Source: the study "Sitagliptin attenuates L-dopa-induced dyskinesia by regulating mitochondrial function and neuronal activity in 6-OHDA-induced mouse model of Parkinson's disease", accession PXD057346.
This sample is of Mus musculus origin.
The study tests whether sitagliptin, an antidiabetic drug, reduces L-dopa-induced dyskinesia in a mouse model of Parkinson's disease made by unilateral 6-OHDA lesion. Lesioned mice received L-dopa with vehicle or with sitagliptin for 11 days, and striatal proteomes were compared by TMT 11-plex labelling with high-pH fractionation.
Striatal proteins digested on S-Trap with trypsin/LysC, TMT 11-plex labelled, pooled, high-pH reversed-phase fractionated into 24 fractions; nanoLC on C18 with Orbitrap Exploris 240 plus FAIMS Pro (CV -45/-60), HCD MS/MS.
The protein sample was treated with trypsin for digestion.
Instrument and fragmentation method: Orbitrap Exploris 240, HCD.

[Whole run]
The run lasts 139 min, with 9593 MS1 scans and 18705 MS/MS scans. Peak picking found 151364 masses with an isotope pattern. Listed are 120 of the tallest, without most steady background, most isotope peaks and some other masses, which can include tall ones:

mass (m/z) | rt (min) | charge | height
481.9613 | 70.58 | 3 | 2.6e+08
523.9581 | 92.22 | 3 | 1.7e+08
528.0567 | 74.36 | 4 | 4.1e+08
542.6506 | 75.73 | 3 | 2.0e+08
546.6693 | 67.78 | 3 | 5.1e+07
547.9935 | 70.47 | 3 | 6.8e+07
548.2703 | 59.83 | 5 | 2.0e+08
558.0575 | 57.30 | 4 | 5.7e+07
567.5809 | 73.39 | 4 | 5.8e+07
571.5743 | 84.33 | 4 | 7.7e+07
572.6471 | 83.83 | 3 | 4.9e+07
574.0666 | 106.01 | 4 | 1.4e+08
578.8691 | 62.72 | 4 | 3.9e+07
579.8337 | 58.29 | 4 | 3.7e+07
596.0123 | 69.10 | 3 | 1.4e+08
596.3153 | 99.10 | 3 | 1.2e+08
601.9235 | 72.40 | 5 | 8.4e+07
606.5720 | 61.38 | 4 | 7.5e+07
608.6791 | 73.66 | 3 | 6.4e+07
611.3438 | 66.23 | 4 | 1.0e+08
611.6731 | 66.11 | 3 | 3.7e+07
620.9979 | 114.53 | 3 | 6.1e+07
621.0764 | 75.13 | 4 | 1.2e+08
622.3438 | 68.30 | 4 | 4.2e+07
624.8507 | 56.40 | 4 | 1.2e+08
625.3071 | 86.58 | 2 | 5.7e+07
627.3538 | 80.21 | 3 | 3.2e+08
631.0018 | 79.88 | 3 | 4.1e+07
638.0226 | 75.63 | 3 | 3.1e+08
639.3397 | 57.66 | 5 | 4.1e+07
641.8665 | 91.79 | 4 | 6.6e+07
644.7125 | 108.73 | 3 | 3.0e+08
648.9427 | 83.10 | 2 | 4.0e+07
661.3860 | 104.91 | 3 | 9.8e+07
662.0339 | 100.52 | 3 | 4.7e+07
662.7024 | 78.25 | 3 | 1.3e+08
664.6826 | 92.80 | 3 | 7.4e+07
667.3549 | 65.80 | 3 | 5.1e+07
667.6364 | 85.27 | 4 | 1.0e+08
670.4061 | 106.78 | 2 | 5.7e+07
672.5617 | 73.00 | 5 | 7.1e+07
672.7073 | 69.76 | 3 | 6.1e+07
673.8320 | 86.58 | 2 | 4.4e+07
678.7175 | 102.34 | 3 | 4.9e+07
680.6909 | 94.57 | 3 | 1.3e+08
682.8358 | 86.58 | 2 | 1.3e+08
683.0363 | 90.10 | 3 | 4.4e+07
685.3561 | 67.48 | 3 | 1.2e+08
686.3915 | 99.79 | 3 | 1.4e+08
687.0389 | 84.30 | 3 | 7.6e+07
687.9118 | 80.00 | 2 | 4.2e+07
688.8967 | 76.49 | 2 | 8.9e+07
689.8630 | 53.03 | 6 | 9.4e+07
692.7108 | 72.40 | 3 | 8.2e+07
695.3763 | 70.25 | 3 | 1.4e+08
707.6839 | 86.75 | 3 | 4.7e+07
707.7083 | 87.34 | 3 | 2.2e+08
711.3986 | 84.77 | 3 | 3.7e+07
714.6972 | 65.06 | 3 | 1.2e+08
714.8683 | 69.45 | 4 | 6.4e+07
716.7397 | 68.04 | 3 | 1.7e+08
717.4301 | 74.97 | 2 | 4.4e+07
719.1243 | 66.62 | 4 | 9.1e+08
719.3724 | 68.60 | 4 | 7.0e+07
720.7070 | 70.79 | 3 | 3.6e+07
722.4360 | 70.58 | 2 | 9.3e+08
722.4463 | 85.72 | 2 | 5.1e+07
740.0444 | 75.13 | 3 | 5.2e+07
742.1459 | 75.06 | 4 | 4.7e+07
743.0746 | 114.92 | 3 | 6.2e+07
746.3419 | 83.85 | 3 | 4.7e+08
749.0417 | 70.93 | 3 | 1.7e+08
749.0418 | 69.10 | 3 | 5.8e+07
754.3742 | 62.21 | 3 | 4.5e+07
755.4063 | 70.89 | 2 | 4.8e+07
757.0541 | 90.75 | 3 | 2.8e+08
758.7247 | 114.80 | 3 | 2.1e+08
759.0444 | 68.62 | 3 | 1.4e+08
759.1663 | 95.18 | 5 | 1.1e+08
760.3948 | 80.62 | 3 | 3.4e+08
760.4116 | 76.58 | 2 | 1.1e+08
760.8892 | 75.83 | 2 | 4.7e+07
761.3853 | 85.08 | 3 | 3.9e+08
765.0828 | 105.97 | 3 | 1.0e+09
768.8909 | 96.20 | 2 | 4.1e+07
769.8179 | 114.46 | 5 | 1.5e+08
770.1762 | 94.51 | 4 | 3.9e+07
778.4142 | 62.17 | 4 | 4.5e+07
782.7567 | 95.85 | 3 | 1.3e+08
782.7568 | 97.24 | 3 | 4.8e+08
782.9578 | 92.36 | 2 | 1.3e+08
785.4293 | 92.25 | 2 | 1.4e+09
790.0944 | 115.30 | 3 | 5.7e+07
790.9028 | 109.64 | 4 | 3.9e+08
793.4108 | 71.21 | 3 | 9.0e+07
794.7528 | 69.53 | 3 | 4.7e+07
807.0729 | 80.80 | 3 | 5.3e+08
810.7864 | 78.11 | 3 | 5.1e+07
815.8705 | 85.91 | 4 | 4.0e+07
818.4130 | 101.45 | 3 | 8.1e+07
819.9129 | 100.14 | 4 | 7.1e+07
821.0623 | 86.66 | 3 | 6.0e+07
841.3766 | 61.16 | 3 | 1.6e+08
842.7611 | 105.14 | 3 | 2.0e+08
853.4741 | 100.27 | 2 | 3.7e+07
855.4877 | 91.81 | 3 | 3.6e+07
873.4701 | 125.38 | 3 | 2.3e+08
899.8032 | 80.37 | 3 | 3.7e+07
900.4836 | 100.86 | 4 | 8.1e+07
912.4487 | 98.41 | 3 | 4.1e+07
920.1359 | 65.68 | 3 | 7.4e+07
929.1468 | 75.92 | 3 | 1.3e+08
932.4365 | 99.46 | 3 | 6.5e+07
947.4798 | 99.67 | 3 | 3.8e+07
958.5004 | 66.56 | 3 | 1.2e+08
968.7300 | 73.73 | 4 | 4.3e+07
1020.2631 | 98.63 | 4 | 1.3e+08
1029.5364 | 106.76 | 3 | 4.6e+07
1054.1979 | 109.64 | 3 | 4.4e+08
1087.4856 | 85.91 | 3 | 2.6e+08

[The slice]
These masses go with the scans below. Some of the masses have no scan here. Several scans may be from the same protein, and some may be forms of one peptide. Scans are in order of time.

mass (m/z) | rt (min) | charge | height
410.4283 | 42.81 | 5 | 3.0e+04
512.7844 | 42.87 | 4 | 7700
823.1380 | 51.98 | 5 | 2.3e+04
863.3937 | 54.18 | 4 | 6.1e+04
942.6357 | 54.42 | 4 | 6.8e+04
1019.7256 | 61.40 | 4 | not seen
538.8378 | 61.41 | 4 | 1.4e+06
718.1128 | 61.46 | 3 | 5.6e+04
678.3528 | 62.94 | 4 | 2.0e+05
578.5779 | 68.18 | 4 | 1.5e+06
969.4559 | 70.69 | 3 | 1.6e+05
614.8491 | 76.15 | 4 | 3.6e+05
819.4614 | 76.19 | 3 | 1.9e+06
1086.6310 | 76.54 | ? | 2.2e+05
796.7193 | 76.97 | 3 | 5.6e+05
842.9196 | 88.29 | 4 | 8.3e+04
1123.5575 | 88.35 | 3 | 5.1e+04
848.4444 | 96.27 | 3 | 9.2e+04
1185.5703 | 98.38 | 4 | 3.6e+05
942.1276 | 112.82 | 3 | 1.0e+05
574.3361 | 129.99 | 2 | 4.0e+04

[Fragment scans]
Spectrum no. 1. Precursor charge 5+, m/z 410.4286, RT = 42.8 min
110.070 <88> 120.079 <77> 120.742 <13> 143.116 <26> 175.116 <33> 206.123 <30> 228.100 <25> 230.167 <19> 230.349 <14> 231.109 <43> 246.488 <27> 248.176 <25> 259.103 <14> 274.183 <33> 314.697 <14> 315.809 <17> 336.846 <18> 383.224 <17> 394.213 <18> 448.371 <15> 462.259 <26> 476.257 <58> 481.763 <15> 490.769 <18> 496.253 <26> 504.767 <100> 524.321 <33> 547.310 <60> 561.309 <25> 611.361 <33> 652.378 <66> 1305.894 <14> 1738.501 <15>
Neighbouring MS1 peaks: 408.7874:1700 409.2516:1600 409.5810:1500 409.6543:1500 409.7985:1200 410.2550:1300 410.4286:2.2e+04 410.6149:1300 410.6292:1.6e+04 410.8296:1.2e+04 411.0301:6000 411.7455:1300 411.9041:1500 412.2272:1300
Sequence: [+229.1629]-RLEHGEGLQFGAIHVR (confidence 99%)
Peak identities: y1 175.116, y2 274.183, y3^2 206.123, y4 524.321, y6 652.378, b3^2 314.697, b4^2 383.224, b6^2 476.257, b7^2 504.767, b7^3 336.846, b8^2 561.309, y3-NH3 394.213, b3-NH3 611.361, b7-NH3^2 496.253, imm H 110.070, imm F 120.079, whole tag 230.167

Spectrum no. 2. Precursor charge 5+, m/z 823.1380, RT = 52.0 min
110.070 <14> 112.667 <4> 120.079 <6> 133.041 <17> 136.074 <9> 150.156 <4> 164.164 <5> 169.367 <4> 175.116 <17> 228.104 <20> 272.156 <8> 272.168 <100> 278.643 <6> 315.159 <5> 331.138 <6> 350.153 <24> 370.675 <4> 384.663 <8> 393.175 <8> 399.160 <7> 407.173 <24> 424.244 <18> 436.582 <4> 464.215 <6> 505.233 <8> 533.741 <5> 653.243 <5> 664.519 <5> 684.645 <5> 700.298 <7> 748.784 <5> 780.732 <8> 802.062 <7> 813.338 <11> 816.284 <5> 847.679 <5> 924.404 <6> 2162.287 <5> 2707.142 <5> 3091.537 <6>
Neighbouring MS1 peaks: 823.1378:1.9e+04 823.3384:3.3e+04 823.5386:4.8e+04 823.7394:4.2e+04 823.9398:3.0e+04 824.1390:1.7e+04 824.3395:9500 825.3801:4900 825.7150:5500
Sequence: [+229.1629]-GHC[+57.0215]DNLTGLC[+57.0215]FC[+57.0215]QDHTEGAHC[+57.0215]QIC[+57.0215]SPGYYGDPR (confidence 60%)
Peak identities: y1 175.116, y2 272.168, y8 924.404, b2 424.244, b4^2 350.153, b5 813.338, b5^2 407.173, b7-H2O^2 505.233, b8-H2O^2 533.741, int LTG 272.156, int GLC[+57.0215] 331.138, int PGYYGD 653.243, imm H 110.070, imm F 120.079, imm C(cam) 133.041, imm Y 136.074

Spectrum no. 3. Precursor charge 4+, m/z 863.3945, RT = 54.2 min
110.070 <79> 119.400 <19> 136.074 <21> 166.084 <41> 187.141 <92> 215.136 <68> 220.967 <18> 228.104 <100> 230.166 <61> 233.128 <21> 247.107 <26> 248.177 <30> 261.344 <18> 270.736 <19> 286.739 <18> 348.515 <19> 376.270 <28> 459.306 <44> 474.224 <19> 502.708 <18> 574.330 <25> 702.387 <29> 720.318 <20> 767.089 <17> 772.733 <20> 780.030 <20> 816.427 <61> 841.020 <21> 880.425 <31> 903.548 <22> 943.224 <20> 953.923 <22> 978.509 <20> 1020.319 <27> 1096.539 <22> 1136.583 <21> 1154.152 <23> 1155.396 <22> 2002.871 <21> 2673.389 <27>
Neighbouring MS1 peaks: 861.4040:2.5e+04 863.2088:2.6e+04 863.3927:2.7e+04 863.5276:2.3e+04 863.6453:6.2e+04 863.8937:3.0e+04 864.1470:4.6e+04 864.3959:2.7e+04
Sequence: unknown

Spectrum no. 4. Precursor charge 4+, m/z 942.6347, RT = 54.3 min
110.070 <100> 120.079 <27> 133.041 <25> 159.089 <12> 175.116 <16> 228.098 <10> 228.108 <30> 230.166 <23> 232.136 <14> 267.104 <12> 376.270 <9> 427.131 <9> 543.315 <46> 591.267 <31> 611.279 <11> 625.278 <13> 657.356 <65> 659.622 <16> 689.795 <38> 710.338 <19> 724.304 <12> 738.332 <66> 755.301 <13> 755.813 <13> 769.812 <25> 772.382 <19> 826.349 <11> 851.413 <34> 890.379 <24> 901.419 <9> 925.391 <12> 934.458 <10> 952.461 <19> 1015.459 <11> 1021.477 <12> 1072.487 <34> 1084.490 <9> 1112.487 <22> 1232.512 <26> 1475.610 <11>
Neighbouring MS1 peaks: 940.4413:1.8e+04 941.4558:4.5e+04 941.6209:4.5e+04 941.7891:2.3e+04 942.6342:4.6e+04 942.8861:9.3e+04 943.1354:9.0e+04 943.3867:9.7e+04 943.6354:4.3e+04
Sequence: [+229.1629]-SC[+57.0215]GGFLTC[+57.0215]HEC[+57.0215]LQSHEC[+57.0215]GWC[+57.0215]GNEDNPTLGR (confidence 99%)
Peak identities: y1 175.116, y2 232.136, y5 543.315, y6 657.356, y7 772.382, y8 901.419, y9 1015.459, y10 1072.487, y11 1232.512, y13 1475.610, b4 591.267, b5 738.332, b6 851.413, b7 952.461, b8 1112.487, b9^2 625.278, b10^2 689.795, b11^2 769.812, b12^2 826.349, b13^2 890.379, b7-H2O 934.458, a5 710.338, a8 1084.490, int HE 267.104, int C[+57.0215]HE 427.131, imm H 110.070, imm F 120.079, imm C(cam) 133.041, imm W 159.089, whole tag 230.166

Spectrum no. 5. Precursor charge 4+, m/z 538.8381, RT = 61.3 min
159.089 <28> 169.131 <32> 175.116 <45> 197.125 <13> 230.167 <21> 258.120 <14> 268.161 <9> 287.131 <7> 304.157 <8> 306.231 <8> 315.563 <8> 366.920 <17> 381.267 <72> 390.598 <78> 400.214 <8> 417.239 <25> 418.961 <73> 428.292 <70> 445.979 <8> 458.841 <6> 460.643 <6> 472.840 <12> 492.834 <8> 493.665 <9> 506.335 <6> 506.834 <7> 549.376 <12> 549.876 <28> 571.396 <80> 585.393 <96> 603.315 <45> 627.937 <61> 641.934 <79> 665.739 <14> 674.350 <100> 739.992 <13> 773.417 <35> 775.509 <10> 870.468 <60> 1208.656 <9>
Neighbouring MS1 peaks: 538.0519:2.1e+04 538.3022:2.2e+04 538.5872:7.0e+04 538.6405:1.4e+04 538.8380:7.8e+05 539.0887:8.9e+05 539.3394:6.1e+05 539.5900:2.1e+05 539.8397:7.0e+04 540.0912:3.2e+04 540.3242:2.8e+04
Sequence: [+229.1629]-K[+229.1629]K[+229.1629]PGALPVAWLER (confidence 99%)
Peak identities: y1 175.116, y2 304.157, y3 417.239, y4 603.315, y5 674.350, y6 773.417, y7 870.468, y11 1208.656, b2^2 472.840, b2^3 315.563, b4^2 549.876, b4^3 366.920, b5^2 585.393, b5^3 390.598, b6^2 641.934, b6^3 428.292, b7^3 460.643, b8^2 739.992, b8^3 493.665, b9^2 775.509, y2-NH3 287.131, y3-NH3 400.214, int PV-CO 169.131, int PV 197.125, int AW 258.120, int PVA 268.161, imm W 159.089, whole tag 230.167

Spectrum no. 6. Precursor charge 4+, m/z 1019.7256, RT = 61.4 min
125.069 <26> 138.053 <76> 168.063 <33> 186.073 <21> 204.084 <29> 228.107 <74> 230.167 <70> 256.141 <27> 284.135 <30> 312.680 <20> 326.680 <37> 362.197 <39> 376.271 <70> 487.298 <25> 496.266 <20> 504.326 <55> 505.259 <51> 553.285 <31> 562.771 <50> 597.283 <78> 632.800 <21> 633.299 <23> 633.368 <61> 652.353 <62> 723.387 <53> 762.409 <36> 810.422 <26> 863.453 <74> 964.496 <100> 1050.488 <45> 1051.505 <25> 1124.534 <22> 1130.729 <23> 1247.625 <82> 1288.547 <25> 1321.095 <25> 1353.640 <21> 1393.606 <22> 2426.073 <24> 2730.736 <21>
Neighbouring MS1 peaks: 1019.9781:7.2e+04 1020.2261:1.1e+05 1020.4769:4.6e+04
Sequence: [+229.1629]-EHGVASQADSAAPSERFEGPC[+57.0215]IDSTPWTTEEQK[+229.1629] (confidence 99%)
Peak identities: y1 376.271, y2 504.326, y3 633.368, y4 762.409, y5 863.453, y6 964.496, y8 1247.625, b2 496.266, b3 553.285, b4 652.353, b4^2 326.680, b5 723.387, b5^2 362.197, b6 810.422, b8^2 505.259, b9 1124.534, b9^2 562.771, b12 1353.640, b23^2 1321.095, y2-NH3 487.298, b10-H2O^2 597.283, b11-H2O^2 632.800, b11-NH3^2 633.299, int PW-CO 256.141, int PW 284.135, whole tag 230.167

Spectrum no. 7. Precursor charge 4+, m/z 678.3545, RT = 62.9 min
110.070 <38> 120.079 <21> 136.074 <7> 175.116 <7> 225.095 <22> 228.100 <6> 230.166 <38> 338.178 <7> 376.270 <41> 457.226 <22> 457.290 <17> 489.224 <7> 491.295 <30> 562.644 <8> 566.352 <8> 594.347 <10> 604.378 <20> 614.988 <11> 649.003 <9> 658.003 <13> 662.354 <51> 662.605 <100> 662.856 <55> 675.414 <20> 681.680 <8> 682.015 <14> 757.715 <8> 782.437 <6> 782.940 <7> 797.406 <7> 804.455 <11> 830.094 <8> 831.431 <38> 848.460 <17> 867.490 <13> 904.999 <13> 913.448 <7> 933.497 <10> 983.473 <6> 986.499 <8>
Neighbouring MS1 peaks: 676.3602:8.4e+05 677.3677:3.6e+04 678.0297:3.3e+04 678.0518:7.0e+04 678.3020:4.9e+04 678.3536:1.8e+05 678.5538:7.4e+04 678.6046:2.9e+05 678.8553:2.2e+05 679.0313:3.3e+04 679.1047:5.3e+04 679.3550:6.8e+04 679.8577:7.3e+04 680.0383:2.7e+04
Sequence: [+229.1629]-AM[+15.9949]REEN[+0.9840]GLK[+229.1629]C[+57.0215]IEEAIDK[+229.1629] (confidence 95%)
Peak identities: y1 376.270, y2 491.295, y3 604.378, y4 675.414, y5 804.455, y6 933.497, y9^2 782.437, y11^2 867.490, b6^2 489.224, b6-CH4SO 913.448, precursor-CH4SO^4 662.354, whole tag 230.166, precursor-CH4SO^4 M+1 662.605, precursor-CH4SO^4 M+2 662.856, y9^2 M+1 782.940

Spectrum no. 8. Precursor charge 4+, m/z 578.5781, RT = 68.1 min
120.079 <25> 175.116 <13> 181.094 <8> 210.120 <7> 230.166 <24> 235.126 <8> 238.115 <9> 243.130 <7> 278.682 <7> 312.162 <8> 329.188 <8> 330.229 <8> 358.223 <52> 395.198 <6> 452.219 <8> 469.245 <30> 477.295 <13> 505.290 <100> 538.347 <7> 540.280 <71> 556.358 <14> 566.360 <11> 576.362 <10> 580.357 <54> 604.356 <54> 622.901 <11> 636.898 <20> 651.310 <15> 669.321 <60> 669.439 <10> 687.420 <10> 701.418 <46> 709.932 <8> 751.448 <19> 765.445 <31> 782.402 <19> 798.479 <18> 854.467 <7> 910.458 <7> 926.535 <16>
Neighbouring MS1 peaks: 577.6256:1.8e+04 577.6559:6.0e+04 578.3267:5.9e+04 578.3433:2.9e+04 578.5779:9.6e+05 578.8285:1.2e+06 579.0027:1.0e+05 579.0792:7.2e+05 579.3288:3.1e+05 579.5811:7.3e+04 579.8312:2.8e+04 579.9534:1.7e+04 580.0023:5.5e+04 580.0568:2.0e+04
Sequence: [+229.1629]-QFVPTK[+229.1629]IEQIEAGT[-18.0106]PGR (confidence 90%)
Peak identities: y1 175.116, y3 329.188, y5 469.245, y5^2 235.126, y6 540.280, y7 669.321, y8 782.402, y9 910.458, y14^2 854.467, b1 358.223, b2 505.290, b3 604.356, b6^2 580.357, b7^2 636.898, b9^2 765.445, y3-NH3 312.162, y4-NH3 395.198, y5-NH3 452.219, y7-H2O 651.310, a1 330.229, a2 477.295, a3 576.362, int T[-18.0106]P 181.094, int GT[-18.0106]P 238.115, int IE 243.130, int PTK[+229.1629]-H2O 538.347, int PTK[+229.1629] 556.358, int PTK[+229.1629]I 669.439, int PTK[+229.1629]IE 798.479, int PTK[+229.1629]IEQ 926.535, imm F 120.079, whole tag 230.166

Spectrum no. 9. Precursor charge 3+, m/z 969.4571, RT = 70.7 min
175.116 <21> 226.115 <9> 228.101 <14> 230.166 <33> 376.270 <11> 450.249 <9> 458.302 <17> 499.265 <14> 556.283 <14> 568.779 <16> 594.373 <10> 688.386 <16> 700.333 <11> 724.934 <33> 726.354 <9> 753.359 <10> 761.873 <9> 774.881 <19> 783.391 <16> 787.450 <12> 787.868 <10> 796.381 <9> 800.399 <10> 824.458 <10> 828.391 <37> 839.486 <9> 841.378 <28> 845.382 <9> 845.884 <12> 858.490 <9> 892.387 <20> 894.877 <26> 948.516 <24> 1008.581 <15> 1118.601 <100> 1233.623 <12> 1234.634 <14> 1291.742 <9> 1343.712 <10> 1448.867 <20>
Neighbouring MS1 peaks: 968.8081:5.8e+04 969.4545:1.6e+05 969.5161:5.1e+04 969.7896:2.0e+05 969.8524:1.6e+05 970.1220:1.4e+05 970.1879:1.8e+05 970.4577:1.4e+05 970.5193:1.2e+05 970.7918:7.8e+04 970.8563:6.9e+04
Sequence: [+229.1629]-GYFEDRRPSANC[+47.9847]DPYAVTEAIVR (confidence 40%)
Peak identities: y1 175.116, y4 458.302, y6 688.386, y7 787.450, y8 858.490, y10 1118.601, y11 1233.623, b2 450.249, b4 726.354, b5 841.378, b11^2 761.873, b13^2 894.877, b7-NH3^2 568.779, b11-NH3^2 753.359, whole tag 230.166, y11 M+1 1234.634

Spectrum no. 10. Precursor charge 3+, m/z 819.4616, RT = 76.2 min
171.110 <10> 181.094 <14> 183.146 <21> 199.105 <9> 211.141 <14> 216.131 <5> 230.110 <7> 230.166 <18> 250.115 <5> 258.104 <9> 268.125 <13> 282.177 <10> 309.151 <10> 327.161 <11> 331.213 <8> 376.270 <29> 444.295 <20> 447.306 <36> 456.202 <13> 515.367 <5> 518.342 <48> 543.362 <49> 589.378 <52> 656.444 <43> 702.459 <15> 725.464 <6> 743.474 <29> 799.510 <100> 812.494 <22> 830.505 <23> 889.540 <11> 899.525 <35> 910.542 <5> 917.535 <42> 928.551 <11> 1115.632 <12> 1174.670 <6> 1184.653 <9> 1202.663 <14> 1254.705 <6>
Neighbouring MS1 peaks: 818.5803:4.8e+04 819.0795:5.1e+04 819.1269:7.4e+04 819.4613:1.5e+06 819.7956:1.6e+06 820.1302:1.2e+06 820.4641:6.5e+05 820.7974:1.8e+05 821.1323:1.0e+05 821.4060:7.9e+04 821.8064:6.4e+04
Sequence: [+229.1629]-TLVLSSSPTSPTQEPLAAAK[+229.1629] (confidence 99%)
Peak identities: y1 376.270, y2 447.306, y3 518.342, y4 589.378, y5 702.459, y6 799.510, y7 928.551, y10 1254.705, b1 331.213, b2 444.295, b3 543.362, b4 656.444, b5 743.474, b6 830.505, b7 917.535, b9 1115.632, b10 1202.663, y7-H2O 910.542, b5-H2O 725.464, b6-H2O 812.494, b7-H2O 899.525, b10-H2O 1184.653, a3 515.367, a7 889.540, a10 1174.670, int PT-CO 171.110, int PT-H2O 181.094, int PL-CO 183.146, int PT 199.105, int PL 211.141, int TQ 230.110, int QE 258.104, int PLA 282.177, int PTQ-H2O 309.151, int PTQ 327.161, int PTQE 456.202, whole tag 230.166

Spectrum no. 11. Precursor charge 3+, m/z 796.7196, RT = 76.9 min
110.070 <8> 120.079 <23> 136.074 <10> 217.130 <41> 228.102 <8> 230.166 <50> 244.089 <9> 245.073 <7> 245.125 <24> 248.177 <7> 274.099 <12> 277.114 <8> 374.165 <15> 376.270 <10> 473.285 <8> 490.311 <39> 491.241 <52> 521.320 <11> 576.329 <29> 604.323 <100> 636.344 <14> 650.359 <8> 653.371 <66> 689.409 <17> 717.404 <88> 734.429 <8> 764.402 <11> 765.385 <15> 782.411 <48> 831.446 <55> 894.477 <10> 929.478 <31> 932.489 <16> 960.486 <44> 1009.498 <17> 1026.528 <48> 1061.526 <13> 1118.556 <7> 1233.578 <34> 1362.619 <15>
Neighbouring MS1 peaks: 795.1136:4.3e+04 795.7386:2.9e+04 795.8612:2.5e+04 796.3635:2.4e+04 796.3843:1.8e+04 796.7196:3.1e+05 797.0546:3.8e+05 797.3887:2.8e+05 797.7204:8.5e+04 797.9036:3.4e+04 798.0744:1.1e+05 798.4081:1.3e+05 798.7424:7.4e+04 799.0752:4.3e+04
Sequence: [+229.1629]-TC[+57.0215]LLNETGDEPFQ[+0.9840]YK[+229.1629]N (confidence 99%)
Peak identities: y2 490.311, y3 653.371, y4 782.411, y5 929.478, y6 1026.528, b2 491.241, b3 604.323, b4 717.404, b5 831.446, b6 960.486, b7 1061.526, b8 1118.556, b9 1233.578, b10 1362.619, y2-NH3 473.285, y3-NH3 636.344, y4-H2O 764.402, y4-NH3 765.385, y6-NH3 1009.498, a3 576.329, a4 689.409, a6 932.489, int PF-CO 217.130, int NE 244.089, int DE 245.073, int PF 245.125, int TGD 274.099, int FQ[+0.9840] 277.114, int EPF 374.165, int YK[+229.1629] 521.320, int Q[+0.9840]YK[+229.1629] 650.359, int PFQ[+0.9840]YK[+229.1629] 894.477, imm F 120.079, imm Y 136.074, whole tag 230.166

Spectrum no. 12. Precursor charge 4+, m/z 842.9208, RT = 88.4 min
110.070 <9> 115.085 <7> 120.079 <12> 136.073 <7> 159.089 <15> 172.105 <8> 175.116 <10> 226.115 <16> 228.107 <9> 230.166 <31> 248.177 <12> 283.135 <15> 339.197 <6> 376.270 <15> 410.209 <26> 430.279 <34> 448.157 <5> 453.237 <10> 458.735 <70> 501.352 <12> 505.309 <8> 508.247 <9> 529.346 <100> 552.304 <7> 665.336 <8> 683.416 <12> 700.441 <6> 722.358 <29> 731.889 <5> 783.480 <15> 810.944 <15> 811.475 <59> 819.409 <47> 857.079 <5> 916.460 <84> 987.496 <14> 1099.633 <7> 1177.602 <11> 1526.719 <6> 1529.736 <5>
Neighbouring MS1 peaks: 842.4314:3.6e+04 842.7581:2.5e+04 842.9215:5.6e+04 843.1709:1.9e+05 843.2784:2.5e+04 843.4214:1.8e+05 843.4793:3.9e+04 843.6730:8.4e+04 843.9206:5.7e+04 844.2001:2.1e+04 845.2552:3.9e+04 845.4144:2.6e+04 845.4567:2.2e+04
Sequence: [+229.1629]-SLVPGQPQLNVC[+57.0215]NQAVM[+15.9949]NWAPPGC[+57.0215]EK[+229.1629] (confidence 90%)
Peak identities: y1 376.270, y2 505.309, y3 665.336, y4 722.358, y5 819.409, y5^2 410.209, y6 916.460, y6^2 458.735, y7 987.496, y25^2 1526.719, b2 430.279, b3 529.346, b5 683.416, b6 811.475, a3 501.352, a6 783.480, int QP 226.115, int PGQ 283.135, int PQL 339.197, int M[+15.9949]NW 448.157, int PQLN 453.237, int PGQPQ 508.247, int PQLNV 552.304, imm W 159.089, whole tag 230.166

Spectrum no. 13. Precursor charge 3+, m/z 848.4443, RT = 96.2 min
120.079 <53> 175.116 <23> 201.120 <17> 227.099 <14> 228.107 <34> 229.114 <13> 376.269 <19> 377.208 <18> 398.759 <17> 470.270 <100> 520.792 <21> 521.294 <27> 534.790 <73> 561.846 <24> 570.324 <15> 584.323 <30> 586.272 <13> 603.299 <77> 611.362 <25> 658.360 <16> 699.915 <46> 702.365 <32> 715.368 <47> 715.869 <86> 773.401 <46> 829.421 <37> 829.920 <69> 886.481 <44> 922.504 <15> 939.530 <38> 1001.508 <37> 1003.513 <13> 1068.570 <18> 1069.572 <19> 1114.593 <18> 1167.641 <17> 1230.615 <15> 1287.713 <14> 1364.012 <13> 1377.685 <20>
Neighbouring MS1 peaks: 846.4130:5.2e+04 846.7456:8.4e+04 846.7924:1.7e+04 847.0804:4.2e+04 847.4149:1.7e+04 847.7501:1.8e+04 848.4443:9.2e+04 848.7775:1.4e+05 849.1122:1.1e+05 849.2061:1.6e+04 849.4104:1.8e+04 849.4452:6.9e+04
Sequence: [+229.1629]-LREPVDEVFDLDLAVPETTR (confidence 99%)
Peak identities: y1 175.116, y3 377.208, y5 603.299, y6 702.365, y7 773.401, y8 886.481, y9 1001.508, y10 1114.593, b6 939.530, b6^2 470.270, b7 1068.570, b7^2 534.790, b8 1167.641, b8^2 584.323, b10^2 715.368, b12^2 829.421, y5-NH3 586.272, b3-NH3 611.362, b6-NH3 922.504, int EV-CO 201.120, int EP 227.099, int EV 229.114, imm F 120.079, b12^2 M+1 829.920, b7 M+1 1069.572

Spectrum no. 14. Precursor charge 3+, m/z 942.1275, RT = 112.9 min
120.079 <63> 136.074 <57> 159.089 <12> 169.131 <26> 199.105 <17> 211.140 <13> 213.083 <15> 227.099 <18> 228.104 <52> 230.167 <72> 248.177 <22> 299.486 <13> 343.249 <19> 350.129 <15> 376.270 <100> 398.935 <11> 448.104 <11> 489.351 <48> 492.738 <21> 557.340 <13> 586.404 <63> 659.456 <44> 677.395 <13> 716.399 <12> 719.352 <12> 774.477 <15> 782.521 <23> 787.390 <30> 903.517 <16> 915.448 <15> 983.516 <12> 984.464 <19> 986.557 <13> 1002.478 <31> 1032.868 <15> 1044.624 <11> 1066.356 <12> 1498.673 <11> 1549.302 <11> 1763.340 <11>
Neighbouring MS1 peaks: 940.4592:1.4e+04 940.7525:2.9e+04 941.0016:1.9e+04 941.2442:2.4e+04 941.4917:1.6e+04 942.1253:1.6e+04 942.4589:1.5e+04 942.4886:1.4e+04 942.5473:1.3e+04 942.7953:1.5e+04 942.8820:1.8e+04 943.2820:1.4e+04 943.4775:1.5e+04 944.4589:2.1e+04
Sequence: unassigned

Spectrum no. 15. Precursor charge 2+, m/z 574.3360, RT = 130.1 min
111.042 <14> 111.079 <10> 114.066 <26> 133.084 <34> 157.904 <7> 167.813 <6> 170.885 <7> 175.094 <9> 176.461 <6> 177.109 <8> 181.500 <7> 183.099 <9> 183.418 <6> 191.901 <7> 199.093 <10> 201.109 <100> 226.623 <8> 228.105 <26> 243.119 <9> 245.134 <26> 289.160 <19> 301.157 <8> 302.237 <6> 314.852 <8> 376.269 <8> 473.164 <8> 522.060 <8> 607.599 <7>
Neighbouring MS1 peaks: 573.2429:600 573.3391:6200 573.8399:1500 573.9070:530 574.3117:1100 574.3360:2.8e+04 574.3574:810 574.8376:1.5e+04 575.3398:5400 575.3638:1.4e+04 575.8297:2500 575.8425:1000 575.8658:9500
Sequence: not identified

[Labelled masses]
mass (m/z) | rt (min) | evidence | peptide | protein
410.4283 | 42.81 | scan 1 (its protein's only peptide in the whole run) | [+229.1629]-RLEHGEGLQFGAIHVR | Haghl (rests on one peptide)
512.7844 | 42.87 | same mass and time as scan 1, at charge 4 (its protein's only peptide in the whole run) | [+229.1629]-RLEHGEGLQFGAIHVR | Haghl (rests on one peptide)
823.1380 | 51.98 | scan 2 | [+229.1629]-GHC[+57.0215]DNLTGLC[+57.0215]FC[+57.0215]QDHTEGAHC[+57.0215]QIC[+57.0215]SPGYYGDPR (uncertain) | Megf8, if the peptide is right
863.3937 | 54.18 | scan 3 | unlabelled | -
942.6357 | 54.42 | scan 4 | [+229.1629]-SC[+57.0215]GGFLTC[+57.0215]HEC[+57.0215]LQSHEC[+57.0215]GWC[+57.0215]GNEDNPTLGR | Megf8
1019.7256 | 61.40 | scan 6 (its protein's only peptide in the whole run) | [+229.1629]-EHGVASQADSAAPSERFEGPC[+57.0215]IDSTPWTTEEQK[+229.1629] | Dnajc2 (rests on one peptide)
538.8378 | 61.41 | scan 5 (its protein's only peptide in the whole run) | [+229.1629]-K[+229.1629]K[+229.1629]PGALPVAWLER | Gpaa1 (rests on one peptide)
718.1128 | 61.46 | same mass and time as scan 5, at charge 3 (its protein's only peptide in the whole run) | [+229.1629]-K[+229.1629]K[+229.1629]PGALPVAWLER | Gpaa1 (rests on one peptide)
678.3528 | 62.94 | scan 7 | [+229.1629]-AM[+15.9949]REEN[+0.9840]GLK[+229.1629]C[+57.0215]IEEAIDK[+229.1629] | Glul
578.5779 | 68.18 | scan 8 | [+229.1629]-QFVPTK[+229.1629]IEQIEAGT[-18.0106]PGR | Txnrd1
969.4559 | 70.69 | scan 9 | [+229.1629]-GYFEDRRPSANC[+47.9847]DPYAVTEAIVR (only a guess) | Glul, if the peptide is right
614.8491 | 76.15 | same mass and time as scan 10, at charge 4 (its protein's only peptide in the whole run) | [+229.1629]-TLVLSSSPTSPTQEPLAAAK[+229.1629] | Rab3ip (rests on one peptide)
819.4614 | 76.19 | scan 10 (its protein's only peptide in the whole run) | [+229.1629]-TLVLSSSPTSPTQEPLAAAK[+229.1629] | Rab3ip (rests on one peptide)
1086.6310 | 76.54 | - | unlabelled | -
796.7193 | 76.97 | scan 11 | [+229.1629]-TC[+57.0215]LLNETGDEPFQ[+0.9840]YK[+229.1629]N | Glul
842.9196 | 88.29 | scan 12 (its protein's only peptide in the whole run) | [+229.1629]-SLVPGQPQLNVC[+57.0215]NQAVM[+15.9949]NWAPPGC[+57.0215]EK[+229.1629] | Galns (rests on one peptide)
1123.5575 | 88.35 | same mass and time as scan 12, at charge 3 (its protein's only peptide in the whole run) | [+229.1629]-SLVPGQPQLNVC[+57.0215]NQAVM[+15.9949]NWAPPGC[+57.0215]EK[+229.1629] | Galns (rests on one peptide)
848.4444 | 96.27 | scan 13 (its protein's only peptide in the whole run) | [+229.1629]-LREPVDEVFDLDLAVPETTR | Samd14 (rests on one peptide)
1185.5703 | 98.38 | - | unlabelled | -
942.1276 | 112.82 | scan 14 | unlabelled | -
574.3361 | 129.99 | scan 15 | unlabelled | -

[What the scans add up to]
- Scans 7 and 11: 2 peptides of Glutamine synthetase (Glul, P15105). These scans cover residues 260-276 and 358-373 of its 373 residues. Scan 9 may belong here too.